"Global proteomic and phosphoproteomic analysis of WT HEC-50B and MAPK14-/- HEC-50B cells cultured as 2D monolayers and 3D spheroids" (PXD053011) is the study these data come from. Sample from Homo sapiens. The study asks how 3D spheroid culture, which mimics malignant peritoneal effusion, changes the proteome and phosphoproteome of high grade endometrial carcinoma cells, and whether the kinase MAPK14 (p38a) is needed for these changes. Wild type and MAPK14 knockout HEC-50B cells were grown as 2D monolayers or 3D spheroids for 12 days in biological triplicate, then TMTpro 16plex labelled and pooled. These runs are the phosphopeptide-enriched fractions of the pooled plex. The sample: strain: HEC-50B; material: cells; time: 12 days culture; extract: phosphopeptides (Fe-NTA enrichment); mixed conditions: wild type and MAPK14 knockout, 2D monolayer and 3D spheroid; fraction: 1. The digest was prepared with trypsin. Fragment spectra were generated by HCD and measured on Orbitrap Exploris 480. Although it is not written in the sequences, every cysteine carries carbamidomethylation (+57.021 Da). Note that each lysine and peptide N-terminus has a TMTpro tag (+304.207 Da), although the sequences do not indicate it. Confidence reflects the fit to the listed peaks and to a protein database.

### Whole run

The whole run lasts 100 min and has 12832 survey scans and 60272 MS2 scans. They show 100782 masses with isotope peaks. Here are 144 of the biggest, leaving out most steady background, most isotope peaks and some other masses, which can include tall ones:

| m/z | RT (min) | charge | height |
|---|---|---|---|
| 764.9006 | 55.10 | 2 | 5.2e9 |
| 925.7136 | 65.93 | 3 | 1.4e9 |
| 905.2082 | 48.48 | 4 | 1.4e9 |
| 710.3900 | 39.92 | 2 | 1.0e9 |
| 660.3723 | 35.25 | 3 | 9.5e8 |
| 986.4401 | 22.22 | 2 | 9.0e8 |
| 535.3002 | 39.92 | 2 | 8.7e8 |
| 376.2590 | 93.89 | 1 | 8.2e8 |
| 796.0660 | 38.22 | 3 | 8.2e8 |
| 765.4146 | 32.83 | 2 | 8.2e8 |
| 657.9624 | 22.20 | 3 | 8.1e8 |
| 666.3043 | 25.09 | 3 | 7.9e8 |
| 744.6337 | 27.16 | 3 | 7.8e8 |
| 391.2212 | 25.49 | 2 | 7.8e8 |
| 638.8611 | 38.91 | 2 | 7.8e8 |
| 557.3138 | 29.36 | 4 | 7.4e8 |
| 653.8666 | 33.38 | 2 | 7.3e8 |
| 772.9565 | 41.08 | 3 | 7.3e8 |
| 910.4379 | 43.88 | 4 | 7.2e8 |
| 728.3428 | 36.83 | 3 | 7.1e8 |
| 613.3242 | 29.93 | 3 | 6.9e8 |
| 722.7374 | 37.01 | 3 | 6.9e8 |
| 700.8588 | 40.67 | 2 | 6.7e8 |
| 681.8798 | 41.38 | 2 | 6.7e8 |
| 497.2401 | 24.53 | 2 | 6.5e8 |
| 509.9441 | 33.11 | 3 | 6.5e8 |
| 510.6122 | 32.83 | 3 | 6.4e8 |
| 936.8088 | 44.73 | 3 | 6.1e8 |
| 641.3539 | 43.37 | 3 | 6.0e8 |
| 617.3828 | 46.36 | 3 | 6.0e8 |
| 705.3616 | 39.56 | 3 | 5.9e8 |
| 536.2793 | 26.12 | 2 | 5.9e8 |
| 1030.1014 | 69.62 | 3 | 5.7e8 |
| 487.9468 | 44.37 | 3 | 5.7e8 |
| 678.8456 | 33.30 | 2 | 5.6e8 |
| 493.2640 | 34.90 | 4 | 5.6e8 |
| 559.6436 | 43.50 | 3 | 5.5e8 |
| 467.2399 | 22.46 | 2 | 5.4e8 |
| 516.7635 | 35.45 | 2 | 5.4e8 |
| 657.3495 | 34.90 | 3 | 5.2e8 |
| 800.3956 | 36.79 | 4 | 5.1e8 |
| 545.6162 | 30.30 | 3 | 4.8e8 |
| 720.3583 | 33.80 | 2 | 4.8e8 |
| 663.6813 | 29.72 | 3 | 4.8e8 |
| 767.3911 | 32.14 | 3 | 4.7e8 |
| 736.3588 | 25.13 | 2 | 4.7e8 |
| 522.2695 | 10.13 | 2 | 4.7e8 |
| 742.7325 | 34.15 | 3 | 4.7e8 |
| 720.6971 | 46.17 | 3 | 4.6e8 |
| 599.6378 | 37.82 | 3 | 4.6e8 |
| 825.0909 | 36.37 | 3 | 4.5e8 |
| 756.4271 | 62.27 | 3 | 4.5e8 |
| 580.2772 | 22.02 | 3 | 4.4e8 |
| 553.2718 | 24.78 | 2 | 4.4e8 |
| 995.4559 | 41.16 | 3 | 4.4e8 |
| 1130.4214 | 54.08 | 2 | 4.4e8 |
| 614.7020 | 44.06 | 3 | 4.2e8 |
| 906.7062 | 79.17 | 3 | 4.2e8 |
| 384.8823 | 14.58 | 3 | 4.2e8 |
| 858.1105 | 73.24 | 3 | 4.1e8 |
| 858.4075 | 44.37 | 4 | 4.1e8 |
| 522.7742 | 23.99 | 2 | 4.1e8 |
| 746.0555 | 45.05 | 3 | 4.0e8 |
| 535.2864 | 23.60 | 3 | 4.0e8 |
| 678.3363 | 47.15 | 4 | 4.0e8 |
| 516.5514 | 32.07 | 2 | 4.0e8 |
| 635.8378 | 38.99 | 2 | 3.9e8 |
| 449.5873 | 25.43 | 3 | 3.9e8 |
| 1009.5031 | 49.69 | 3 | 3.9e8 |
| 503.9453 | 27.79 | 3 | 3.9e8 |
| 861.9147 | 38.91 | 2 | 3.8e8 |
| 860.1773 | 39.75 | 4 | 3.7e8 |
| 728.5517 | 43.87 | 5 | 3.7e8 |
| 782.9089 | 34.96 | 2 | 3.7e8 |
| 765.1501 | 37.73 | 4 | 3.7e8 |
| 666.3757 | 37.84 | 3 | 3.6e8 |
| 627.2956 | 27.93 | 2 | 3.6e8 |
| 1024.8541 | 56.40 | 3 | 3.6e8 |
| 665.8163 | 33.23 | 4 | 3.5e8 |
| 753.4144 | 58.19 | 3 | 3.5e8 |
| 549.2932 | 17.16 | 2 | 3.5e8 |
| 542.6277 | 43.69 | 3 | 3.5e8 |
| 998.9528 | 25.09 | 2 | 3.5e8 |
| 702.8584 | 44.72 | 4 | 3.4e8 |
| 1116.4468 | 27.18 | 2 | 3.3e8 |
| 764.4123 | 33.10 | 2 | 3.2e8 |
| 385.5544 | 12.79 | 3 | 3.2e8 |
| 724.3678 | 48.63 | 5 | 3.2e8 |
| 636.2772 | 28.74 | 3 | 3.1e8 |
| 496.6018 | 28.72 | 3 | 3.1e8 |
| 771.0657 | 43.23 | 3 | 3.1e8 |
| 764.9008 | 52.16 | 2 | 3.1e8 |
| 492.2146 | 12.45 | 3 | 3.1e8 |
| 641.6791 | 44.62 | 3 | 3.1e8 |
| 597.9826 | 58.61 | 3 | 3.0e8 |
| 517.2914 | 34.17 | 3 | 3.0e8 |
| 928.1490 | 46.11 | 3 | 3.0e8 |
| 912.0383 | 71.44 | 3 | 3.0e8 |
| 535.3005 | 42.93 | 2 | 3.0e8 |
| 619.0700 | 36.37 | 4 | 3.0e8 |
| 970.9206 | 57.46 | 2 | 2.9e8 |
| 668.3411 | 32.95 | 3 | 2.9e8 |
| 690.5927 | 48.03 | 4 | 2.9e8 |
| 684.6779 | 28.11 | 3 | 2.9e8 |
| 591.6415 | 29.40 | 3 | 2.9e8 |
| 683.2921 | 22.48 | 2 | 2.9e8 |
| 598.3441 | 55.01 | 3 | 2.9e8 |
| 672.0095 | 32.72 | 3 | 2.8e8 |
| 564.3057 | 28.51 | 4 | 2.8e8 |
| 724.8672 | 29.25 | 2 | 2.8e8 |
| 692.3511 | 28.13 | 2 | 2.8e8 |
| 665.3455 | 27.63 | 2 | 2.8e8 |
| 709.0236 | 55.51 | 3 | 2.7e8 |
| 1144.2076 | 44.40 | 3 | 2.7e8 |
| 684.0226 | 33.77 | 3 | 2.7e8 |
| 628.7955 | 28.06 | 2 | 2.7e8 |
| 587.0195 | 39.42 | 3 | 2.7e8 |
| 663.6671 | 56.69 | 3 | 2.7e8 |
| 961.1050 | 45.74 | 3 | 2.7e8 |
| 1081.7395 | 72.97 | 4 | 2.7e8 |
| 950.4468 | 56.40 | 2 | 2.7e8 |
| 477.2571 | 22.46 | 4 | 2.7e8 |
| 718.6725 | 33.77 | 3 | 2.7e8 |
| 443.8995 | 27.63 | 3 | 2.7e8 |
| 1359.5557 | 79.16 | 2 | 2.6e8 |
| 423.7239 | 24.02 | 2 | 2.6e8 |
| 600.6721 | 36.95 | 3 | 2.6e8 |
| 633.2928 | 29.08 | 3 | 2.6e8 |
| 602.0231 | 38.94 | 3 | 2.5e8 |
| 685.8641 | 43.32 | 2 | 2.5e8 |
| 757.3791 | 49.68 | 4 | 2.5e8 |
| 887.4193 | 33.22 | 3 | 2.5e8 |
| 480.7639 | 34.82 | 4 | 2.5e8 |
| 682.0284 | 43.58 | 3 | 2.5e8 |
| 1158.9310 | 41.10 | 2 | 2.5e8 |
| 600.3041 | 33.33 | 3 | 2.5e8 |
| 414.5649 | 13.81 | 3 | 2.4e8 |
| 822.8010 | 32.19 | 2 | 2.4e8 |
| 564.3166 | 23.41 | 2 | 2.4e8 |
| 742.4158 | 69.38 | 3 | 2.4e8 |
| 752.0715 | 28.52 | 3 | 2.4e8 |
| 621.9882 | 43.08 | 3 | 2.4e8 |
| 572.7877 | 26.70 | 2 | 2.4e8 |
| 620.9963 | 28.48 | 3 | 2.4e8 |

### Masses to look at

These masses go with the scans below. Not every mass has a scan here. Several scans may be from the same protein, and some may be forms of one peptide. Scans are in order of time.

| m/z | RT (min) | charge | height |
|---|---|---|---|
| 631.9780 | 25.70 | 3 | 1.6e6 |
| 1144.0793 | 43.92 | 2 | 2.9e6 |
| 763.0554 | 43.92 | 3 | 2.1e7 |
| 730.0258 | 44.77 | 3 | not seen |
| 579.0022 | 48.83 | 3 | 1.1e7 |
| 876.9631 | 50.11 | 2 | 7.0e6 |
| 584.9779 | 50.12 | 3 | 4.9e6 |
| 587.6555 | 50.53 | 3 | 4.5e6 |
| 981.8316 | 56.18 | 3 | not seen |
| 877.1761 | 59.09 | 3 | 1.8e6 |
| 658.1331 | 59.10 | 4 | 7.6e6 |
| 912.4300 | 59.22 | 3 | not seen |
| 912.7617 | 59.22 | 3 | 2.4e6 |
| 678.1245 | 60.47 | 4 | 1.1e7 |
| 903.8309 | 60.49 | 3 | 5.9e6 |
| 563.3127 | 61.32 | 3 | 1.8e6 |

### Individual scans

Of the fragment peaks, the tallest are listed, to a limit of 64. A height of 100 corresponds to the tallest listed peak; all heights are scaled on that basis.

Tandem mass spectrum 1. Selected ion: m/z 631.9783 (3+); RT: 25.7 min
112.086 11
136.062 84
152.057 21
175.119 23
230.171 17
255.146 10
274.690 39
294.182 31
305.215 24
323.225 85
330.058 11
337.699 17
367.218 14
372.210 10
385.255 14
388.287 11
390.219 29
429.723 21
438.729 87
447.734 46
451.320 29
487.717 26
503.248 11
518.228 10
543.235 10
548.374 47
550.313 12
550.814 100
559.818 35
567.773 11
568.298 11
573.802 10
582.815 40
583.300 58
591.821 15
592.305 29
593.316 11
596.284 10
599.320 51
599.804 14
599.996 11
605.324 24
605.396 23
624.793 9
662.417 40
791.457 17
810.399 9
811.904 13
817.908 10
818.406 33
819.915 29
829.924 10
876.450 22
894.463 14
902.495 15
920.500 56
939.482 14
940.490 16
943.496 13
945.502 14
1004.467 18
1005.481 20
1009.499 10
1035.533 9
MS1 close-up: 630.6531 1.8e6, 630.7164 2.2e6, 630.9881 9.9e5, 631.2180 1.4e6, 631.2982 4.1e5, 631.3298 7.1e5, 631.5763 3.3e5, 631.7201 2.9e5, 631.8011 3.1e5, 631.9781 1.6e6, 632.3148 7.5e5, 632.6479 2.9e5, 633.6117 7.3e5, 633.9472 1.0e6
Assignment: RGS[Phospho]SSDEEGGPK
Confidence in the match: 95%
Fragment matches:
mz,ion
451.320,y1
548.374,y2
274.690,y2^2+
605.396,y3
662.417,y4
791.457,y5
920.500,y6
1035.533,y7
487.717,b6^2+
902.495,y6-18
294.182,b3-98^2+
337.699,b4-98^2+
876.450,b6-98
438.729,b6-98^2+
503.248,b7-98^2+
543.235,b7-18^2+
567.773,b8-98^2+
596.284,b9-98^2+
624.793,b10-98^2+
599.320,prec-98^3+
112.086,Imm-R-17
305.215,cleaved tag

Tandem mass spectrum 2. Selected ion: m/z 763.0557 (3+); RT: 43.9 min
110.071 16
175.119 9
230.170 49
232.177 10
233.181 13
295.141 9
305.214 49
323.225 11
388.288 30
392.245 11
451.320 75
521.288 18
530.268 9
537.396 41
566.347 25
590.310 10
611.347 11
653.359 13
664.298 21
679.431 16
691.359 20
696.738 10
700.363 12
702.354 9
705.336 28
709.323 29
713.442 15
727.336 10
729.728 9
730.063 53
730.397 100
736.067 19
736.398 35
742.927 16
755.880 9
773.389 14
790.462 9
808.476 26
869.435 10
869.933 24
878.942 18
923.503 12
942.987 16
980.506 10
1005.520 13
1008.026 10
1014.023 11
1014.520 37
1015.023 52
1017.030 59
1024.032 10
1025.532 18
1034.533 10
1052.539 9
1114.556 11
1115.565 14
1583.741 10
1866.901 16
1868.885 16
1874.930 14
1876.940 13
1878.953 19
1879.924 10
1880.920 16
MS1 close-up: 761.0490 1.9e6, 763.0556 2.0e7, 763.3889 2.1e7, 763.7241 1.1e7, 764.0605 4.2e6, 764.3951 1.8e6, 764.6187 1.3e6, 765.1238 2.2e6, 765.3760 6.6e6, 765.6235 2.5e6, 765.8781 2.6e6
Assignment: SES[Phospho]DKEDELDK
Confidence in the match: 99%
Fragment matches:
mz,ion
451.320,y1
566.347,y2
679.431,y3
808.476,y4
923.503,y5
1052.539,y6
742.927,y7^2+
392.245,b1
521.288,b2
790.462,y4-18
1034.533,y6-18
590.310,b3-98
705.336,b4-98
691.359,b7-98^2+
755.880,b8-98^2+
869.933,b10-98^2+
730.397,prec-98^3+
305.214,cleaved tag

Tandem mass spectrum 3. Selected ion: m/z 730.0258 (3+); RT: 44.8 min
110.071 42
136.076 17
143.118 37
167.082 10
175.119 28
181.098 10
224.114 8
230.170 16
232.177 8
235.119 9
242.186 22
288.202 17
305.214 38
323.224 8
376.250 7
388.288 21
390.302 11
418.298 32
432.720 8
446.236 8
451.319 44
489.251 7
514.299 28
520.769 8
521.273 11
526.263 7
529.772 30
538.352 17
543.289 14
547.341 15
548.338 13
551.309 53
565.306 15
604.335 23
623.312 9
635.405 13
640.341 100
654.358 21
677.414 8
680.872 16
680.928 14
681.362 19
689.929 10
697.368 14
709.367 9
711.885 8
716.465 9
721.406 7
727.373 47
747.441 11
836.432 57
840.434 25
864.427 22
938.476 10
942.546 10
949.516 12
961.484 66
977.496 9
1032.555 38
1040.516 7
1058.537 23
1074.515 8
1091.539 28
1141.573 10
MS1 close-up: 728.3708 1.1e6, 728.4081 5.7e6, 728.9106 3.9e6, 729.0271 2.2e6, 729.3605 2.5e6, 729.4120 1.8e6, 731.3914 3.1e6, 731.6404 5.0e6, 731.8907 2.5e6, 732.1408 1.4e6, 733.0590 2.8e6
Assignment: LESSDLT[Phospho]PPHSPPPSSR
Confidence in the match: 99%
Fragment matches:
mz,ion
175.119,y1
446.236,y4
543.289,y5
640.341,y6
727.373,y7
864.427,y8
432.720,y8^2+
961.484,y9
1058.537,y10
529.772,y10^2+
418.298,b1
547.341,b2
721.406,b4
836.432,b5
949.516,b6
526.263,y5-17
623.312,y6-17
709.367,y7-18
520.769,y10-18^2+
1141.573,y11-98
1032.555,b7-98
390.302,a1
697.368,prec-98^3+
235.119,int. PH
110.071,Imm-H
305.214,cleaved tag
521.273,y10-18^2+ iso1

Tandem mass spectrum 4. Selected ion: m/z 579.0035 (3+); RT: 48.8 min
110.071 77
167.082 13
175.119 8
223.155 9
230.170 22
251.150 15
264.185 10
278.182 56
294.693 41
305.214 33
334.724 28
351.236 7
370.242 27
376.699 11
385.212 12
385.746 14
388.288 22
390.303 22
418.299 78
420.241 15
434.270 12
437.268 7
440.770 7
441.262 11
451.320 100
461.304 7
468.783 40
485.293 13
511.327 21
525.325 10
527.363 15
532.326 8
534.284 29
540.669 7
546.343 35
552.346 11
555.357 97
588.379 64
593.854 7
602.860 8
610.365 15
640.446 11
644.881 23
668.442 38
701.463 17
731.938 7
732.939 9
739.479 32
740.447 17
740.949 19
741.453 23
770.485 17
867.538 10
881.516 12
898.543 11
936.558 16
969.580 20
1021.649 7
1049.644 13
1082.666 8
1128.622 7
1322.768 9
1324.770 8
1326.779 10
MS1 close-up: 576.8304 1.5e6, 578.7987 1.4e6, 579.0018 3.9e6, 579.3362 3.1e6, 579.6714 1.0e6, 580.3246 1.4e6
Assignment: IHLAQS[Phospho]LHK
Confidence in the match: 99%
Fragment matches:
mz,ion
451.320,y1
588.379,y2
294.693,y2^2+
701.463,y3
351.236,y3^2+
534.284,y6^2+
418.299,b1
555.357,b2
278.182,b2^2+
668.442,b3
334.724,b3^2+
739.479,b4
370.242,b4^2+
867.538,b5
434.270,b5^2+
770.485,y4-98
385.746,y4-98^2+
898.543,y5-98
969.580,y6-98
485.293,y6-98^2+
1082.666,y7-98
610.365,y8-98^2+
936.558,b6-98
468.783,b6-98^2+
1049.644,b7-98
525.325,b7-98^2+
593.854,b8-98^2+
390.303,a1
527.363,a2
640.446,a3
546.343,prec-98^3+
223.155,int. HL-28
251.150,int. HL
110.071,Imm-H
305.214,cleaved tag

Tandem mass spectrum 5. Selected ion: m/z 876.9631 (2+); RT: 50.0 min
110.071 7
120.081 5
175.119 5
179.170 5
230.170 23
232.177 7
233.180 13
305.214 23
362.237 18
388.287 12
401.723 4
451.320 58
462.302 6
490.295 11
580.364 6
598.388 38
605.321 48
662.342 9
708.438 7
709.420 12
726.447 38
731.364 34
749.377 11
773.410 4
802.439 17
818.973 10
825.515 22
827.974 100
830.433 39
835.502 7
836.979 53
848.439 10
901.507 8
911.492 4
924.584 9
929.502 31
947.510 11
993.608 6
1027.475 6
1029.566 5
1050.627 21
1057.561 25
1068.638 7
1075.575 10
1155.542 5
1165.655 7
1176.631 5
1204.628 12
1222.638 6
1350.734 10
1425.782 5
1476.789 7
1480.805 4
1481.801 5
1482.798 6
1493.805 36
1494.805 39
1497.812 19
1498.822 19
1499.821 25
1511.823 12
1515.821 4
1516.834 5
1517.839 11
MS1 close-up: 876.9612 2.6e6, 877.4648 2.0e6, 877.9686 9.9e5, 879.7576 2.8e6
Assignment: GQDGS[Phospho]VVQFK
Confidence in the match: 99%
Fragment matches:
mz,ion
451.320,y1
598.388,y2
726.447,y3
825.515,y4
924.584,y5
362.237,b1
490.295,b2
605.321,b3
662.342,b4
1027.475,b7
1155.542,b8
708.438,y3-18
709.420,y3-17
993.608,y6-98
1050.627,y7-98
1165.655,y8-98
731.364,b5-98
830.433,b6-98
929.502,b7-98
1057.561,b8-98
1204.628,b9-98
462.302,a2
827.974,prec-98^2+
120.081,Imm-F
305.214,cleaved tag

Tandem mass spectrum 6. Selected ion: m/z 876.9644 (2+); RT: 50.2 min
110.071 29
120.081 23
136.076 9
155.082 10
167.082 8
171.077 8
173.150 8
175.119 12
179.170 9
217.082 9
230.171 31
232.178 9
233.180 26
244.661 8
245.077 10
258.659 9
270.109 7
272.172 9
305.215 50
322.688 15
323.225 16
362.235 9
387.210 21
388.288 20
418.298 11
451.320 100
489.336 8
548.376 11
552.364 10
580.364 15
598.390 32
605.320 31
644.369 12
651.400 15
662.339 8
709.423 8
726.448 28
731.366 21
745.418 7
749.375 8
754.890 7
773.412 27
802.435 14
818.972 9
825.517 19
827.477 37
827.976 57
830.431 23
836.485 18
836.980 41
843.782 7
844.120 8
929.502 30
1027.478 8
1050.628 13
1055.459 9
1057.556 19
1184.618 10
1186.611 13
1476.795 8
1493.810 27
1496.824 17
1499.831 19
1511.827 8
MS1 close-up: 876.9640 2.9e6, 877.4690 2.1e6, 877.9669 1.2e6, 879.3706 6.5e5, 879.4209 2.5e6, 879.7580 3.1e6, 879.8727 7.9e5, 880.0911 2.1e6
Same precursor as scan 5 and at about the same time. The peaks in common include scan 5's b1, b3, b4, b7, y1, y2, y3 and y4.
Assignment: GQDGS[Phospho]VVQFK
Confidence in the match: 99%
Fragment matches:
mz,ion
451.320,y1
598.390,y2
726.448,y3
825.517,y4
362.235,b1
605.320,b3
662.339,b4
1027.478,b7
709.423,y3-17
1050.628,y7-98
731.366,b5-98
830.431,b6-98
929.502,b7-98
1057.556,b8-98
827.976,prec-98^2+
120.081,Imm-F
305.215,cleaved tag

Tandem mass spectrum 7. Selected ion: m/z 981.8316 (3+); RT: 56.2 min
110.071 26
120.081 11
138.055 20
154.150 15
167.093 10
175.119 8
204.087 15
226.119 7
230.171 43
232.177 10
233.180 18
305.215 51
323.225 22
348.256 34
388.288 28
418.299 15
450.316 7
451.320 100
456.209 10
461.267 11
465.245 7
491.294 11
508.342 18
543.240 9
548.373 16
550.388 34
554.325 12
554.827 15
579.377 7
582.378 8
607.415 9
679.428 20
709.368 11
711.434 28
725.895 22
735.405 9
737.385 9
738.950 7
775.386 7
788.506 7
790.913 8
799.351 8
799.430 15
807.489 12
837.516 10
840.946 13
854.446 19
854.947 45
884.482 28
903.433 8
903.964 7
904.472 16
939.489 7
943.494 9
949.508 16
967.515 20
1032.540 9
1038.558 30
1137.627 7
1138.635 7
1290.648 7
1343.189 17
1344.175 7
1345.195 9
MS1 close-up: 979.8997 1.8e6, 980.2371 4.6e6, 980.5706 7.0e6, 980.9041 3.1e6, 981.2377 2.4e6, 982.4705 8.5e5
Assignment: WKS[Phospho]DEVDEQVACQEVK isolated at M+1
Confidence in the match: 99%
Fragment matches:
mz,ion
451.320,y1
550.388,y2
679.428,y3
807.489,y4
967.515,y5
1038.558,y6
1137.627,y7
491.294,b1
903.433,b9^2+
949.508,y5-18
554.325,b4-98^2+
725.895,b7-98^2+
854.446,b9-98^2+
939.489,b11-98^2+
305.215,cleaved tag
554.827,b4-98^2+ iso1
854.947,b9-98^2+ iso1
1138.635,y7 iso1

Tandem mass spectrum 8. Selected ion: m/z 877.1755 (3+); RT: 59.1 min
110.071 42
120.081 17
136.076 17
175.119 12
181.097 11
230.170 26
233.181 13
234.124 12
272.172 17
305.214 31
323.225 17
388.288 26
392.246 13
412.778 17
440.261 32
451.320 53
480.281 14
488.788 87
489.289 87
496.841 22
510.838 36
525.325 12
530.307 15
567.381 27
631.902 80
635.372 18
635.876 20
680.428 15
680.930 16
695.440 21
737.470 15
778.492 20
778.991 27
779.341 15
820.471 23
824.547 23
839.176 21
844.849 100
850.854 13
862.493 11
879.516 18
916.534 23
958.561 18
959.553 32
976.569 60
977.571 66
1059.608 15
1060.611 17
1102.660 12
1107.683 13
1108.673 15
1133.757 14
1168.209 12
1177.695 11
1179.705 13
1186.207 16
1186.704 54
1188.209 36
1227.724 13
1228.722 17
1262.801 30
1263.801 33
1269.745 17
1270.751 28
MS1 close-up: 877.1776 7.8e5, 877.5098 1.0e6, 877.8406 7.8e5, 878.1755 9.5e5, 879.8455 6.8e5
Assignment: SKPVLEPLT[Phospho]PPLGSPRPR
Confidence in the match: 99%
Fragment matches:
mz,ion
175.119,y1
272.172,y2
525.325,y4
879.516,y8
440.261,y8^2+
976.569,y9
488.788,y9^2+
392.246,b1
824.547,b2
412.778,b2^2+
510.838,b4^2+
1133.757,b5
567.381,b5^2+
1262.801,b6
631.902,b6^2+
680.428,b7^2+
862.493,y8-17
958.561,y9-18
1059.608,y10-98
530.307,y10-98^2+
1269.745,y12-98
635.372,y12-98^2+
778.492,b9-98^2+
305.214,cleaved tag
489.289,y9^2+ iso1
635.876,y12-98^2+ iso1
680.930,b7^2+ iso1
778.991,b9-98^2+ iso1
977.571,y9 iso1
1060.611,y10-98 iso1
1263.801,b6 iso1

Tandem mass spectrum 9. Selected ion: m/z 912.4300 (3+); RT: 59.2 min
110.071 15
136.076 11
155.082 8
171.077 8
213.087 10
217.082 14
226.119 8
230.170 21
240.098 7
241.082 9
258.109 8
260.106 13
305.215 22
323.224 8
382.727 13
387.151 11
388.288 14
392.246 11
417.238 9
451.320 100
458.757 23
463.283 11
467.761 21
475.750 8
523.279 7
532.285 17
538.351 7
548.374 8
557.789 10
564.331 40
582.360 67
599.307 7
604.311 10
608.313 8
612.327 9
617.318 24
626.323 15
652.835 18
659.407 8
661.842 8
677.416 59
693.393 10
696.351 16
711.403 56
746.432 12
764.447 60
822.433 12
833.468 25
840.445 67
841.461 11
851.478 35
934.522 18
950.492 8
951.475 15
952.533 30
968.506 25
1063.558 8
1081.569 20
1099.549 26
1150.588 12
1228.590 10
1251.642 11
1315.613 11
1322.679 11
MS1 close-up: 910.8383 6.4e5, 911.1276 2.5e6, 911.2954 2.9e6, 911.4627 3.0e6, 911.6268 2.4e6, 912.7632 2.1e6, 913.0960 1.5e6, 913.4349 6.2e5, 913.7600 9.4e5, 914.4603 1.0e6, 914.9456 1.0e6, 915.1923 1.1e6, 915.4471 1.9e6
Assignment: SATLSSTES[Phospho]TASEMQEEMK
Confidence in the match: 70%
Other candidates: SATLSSTEST[Phospho]ASEMQEEMK, 25%
The fragments leave the site open.
Fragment matches under the best match:
mz,ion
451.320,y1
582.360,y2
711.403,y3
840.445,y4
968.506,y5
1099.549,y6
1228.590,y7
1315.613,y8
392.246,b1
463.283,b2
564.331,b3
677.416,b4
764.447,b5
851.478,b6
952.533,b7
1081.569,b8
693.393,y3-18
822.433,y4-18
950.492,y5-18
951.475,y5-17
475.750,y5-18^2+
659.407,b4-18
746.432,b5-18
833.468,b6-18
934.522,b7-18
1063.558,b8-18
1150.588,b9-98
1251.642,b10-98
1322.679,b11-98
217.082,int. SE
240.098,int. QE-18
258.109,int. QE
260.106,int. MQ
387.151,int. QEE
305.215,cleaved tag

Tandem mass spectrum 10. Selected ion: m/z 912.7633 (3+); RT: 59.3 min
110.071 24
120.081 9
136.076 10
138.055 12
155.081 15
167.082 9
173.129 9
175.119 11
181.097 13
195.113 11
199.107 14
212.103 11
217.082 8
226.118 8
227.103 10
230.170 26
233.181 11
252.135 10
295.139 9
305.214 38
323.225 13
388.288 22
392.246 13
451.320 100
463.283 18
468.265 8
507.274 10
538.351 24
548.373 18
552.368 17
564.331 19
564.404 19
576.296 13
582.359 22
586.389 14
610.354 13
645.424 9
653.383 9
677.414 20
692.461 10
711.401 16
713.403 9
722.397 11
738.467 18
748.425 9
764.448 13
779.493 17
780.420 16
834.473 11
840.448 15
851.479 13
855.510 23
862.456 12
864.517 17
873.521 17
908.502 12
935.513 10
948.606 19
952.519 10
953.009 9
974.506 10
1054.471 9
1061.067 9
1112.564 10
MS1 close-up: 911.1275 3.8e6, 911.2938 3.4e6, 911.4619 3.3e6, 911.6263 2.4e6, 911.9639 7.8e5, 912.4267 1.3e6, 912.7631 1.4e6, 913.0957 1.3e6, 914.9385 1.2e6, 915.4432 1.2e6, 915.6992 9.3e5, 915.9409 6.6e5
Assignment: SATLSSTES[Phospho]TASEMQEEMK isolated at M+1
Confidence in the match: 50%
Other candidates: SATLSSTESTAS[Phospho]EMQEEMK isolated at M+1, 30%; SATLSSTEST[Phospho]ASEMQEEMK isolated at M+1, 15%
The fragments leave the site open.
Fragment matches under the best match:
mz,ion
451.320,y1
582.359,y2
711.401,y3
840.448,y4
392.246,b1
463.283,b2
564.331,b3
677.414,b4
764.448,b5
851.479,b6
952.519,b7
305.214,cleaved tag

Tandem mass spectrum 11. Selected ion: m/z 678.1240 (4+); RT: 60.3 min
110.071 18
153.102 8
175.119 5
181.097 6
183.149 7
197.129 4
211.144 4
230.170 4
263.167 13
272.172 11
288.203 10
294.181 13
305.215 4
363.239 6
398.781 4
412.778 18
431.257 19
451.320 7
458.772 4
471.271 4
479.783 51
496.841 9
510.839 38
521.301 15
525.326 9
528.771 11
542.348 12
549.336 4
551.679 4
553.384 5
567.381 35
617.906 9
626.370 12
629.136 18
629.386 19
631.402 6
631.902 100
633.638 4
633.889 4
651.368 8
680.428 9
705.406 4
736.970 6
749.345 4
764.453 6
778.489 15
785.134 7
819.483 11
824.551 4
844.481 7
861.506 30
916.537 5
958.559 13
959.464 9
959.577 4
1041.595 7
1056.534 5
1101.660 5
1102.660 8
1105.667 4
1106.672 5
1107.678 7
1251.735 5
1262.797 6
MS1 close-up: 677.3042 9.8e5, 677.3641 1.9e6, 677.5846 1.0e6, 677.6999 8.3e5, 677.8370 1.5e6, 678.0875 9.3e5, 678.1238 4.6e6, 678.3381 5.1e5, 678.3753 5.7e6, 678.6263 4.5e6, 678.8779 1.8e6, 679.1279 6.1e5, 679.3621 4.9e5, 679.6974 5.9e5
Compared with scan 8, the neutral mass is about 79.96 Da heavier. The peaks in common include scan 8's b4^2+, b5^2+, b6, b6^2+, b7^2+, y1, y2 and y4. Shifted by that mass, divided by the ion's charge: scan 8's y9 to 1056.534, y9^2+ to 528.771.
Assignment: SKPVLEPLT[Phospho]PPLGS[Phospho]PRPR
Confidence in the match: 99%
Fragment matches:
mz,ion
175.119,y1
272.172,y2
525.326,y4
263.167,y4^2+
749.345,y6
1056.534,y9
528.771,y9^2+
824.551,b2
412.778,b2^2+
510.839,b4^2+
567.381,b5^2+
1262.797,b6
631.902,b6^2+
680.428,b7^2+
736.970,b8^2+
651.368,y6-98
764.453,y7-98
861.506,y8-98
431.257,y8-98^2+
958.559,y9-98
479.783,y9-98^2+
778.489,b9-98^2+
183.149,int. PL-28
197.129,int. PV
211.144,int. PL
305.215,cleaved tag

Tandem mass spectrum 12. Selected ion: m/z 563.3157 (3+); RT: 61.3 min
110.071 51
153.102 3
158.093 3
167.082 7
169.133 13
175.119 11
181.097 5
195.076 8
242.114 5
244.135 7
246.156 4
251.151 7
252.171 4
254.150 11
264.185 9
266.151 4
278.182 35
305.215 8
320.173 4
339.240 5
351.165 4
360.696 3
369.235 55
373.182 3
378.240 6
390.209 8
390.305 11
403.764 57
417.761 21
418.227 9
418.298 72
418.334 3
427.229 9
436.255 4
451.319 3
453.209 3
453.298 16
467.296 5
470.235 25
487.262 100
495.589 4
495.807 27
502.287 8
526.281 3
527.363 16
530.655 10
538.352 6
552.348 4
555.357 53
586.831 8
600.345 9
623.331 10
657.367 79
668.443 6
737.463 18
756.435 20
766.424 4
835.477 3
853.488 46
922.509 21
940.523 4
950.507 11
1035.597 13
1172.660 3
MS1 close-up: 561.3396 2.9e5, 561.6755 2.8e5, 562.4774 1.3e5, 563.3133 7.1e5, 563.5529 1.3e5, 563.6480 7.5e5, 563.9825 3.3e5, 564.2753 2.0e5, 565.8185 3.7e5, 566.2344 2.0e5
Assignment: LHLS[Phospho]PVGIPGSAR
Confidence in the match: 99%
Fragment matches:
mz,ion
175.119,y1
246.156,y2
390.209,y4
487.262,y5
244.135,y5^2+
600.345,y6
657.367,y7
756.435,y8
853.488,y9
418.298,b1
555.357,b2
278.182,b2^2+
668.443,b3
418.227,b4^2+
158.093,y1-17
373.182,y4-17
470.235,y5-17
835.477,y9-18
922.509,y10-98
1035.597,y11-98
1172.660,y12-98
586.831,y12-98^2+
737.463,b4-98
369.235,b4-98^2+
417.761,b5-98^2+
467.296,b6-98^2+
495.807,b7-98^2+
552.348,b8-98^2+
390.305,a1
527.363,a2
530.655,prec-98^3+
242.114,int. PGS
251.151,int. HL
254.150,int. PVG
110.071,Imm-H
305.215,cleaved tag

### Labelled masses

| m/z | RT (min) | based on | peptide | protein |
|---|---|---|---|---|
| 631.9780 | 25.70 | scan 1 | RGS[Phospho]SSDEEGGPK | AKAP12 |
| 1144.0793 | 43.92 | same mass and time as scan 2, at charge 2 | SES[Phospho]DKEDELDK | AKAP12 |
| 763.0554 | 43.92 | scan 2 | SES[Phospho]DKEDELDK | AKAP12 |
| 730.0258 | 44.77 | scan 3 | LESSDLT[Phospho]PPHSPPPSSR | PLEKHG2 |
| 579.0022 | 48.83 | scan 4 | IHLAQS[Phospho]LHK | CSE1L |
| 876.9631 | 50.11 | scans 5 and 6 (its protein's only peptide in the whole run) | GQDGS[Phospho]VVQFK | SUMO2 (or a close relative) (rests on one peptide) |
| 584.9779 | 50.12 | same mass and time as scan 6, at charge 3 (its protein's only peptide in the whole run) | GQDGS[Phospho]VVQFK | SUMO2 (or a close relative) (rests on one peptide) |
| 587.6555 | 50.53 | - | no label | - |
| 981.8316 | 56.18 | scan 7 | WKS[Phospho]DEVDEQVACQEVK isolated at M+1 | AKAP12 |
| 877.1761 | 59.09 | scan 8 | SKPVLEPLT[Phospho]PPLGSPRPR | PLEKHG2 |
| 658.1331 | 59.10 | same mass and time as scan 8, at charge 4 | SKPVLEPLT[Phospho]PPLGSPRPR | PLEKHG2 |
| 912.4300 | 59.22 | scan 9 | SATLSSTES[Phospho]TASEMQEEMK (site uncertain) | AKAP12 |
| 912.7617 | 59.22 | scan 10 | SATLSSTES[Phospho]TASEMQEEMK isolated at M+1 (site uncertain) | AKAP12 |
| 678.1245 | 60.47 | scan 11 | SKPVLEPLT[Phospho]PPLGS[Phospho]PRPR | PLEKHG2 |
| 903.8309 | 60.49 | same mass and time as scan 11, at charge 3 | SKPVLEPLT[Phospho]PPLGS[Phospho]PRPR | PLEKHG2 |
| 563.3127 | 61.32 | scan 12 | LHLS[Phospho]PVGIPGSAR | PLEKHG2 |

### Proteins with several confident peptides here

- Scans 1, 2, 7, 9 and 10: 4 peptides of A-kinase anchor protein 12 (AKAP12, Q02952). These scans cover residues 627-637, 640-658, 694-705 and 1510-1525 of its 1782 residues.
- Scans 3, 8, 11 and 12: 3 peptides of Pleckstrin homology domain-containing family G member 2 (PLEKHG2, Q9H7P9). These scans cover residues 87-99, 437-454 and 1251-1267 of its 1386 residues.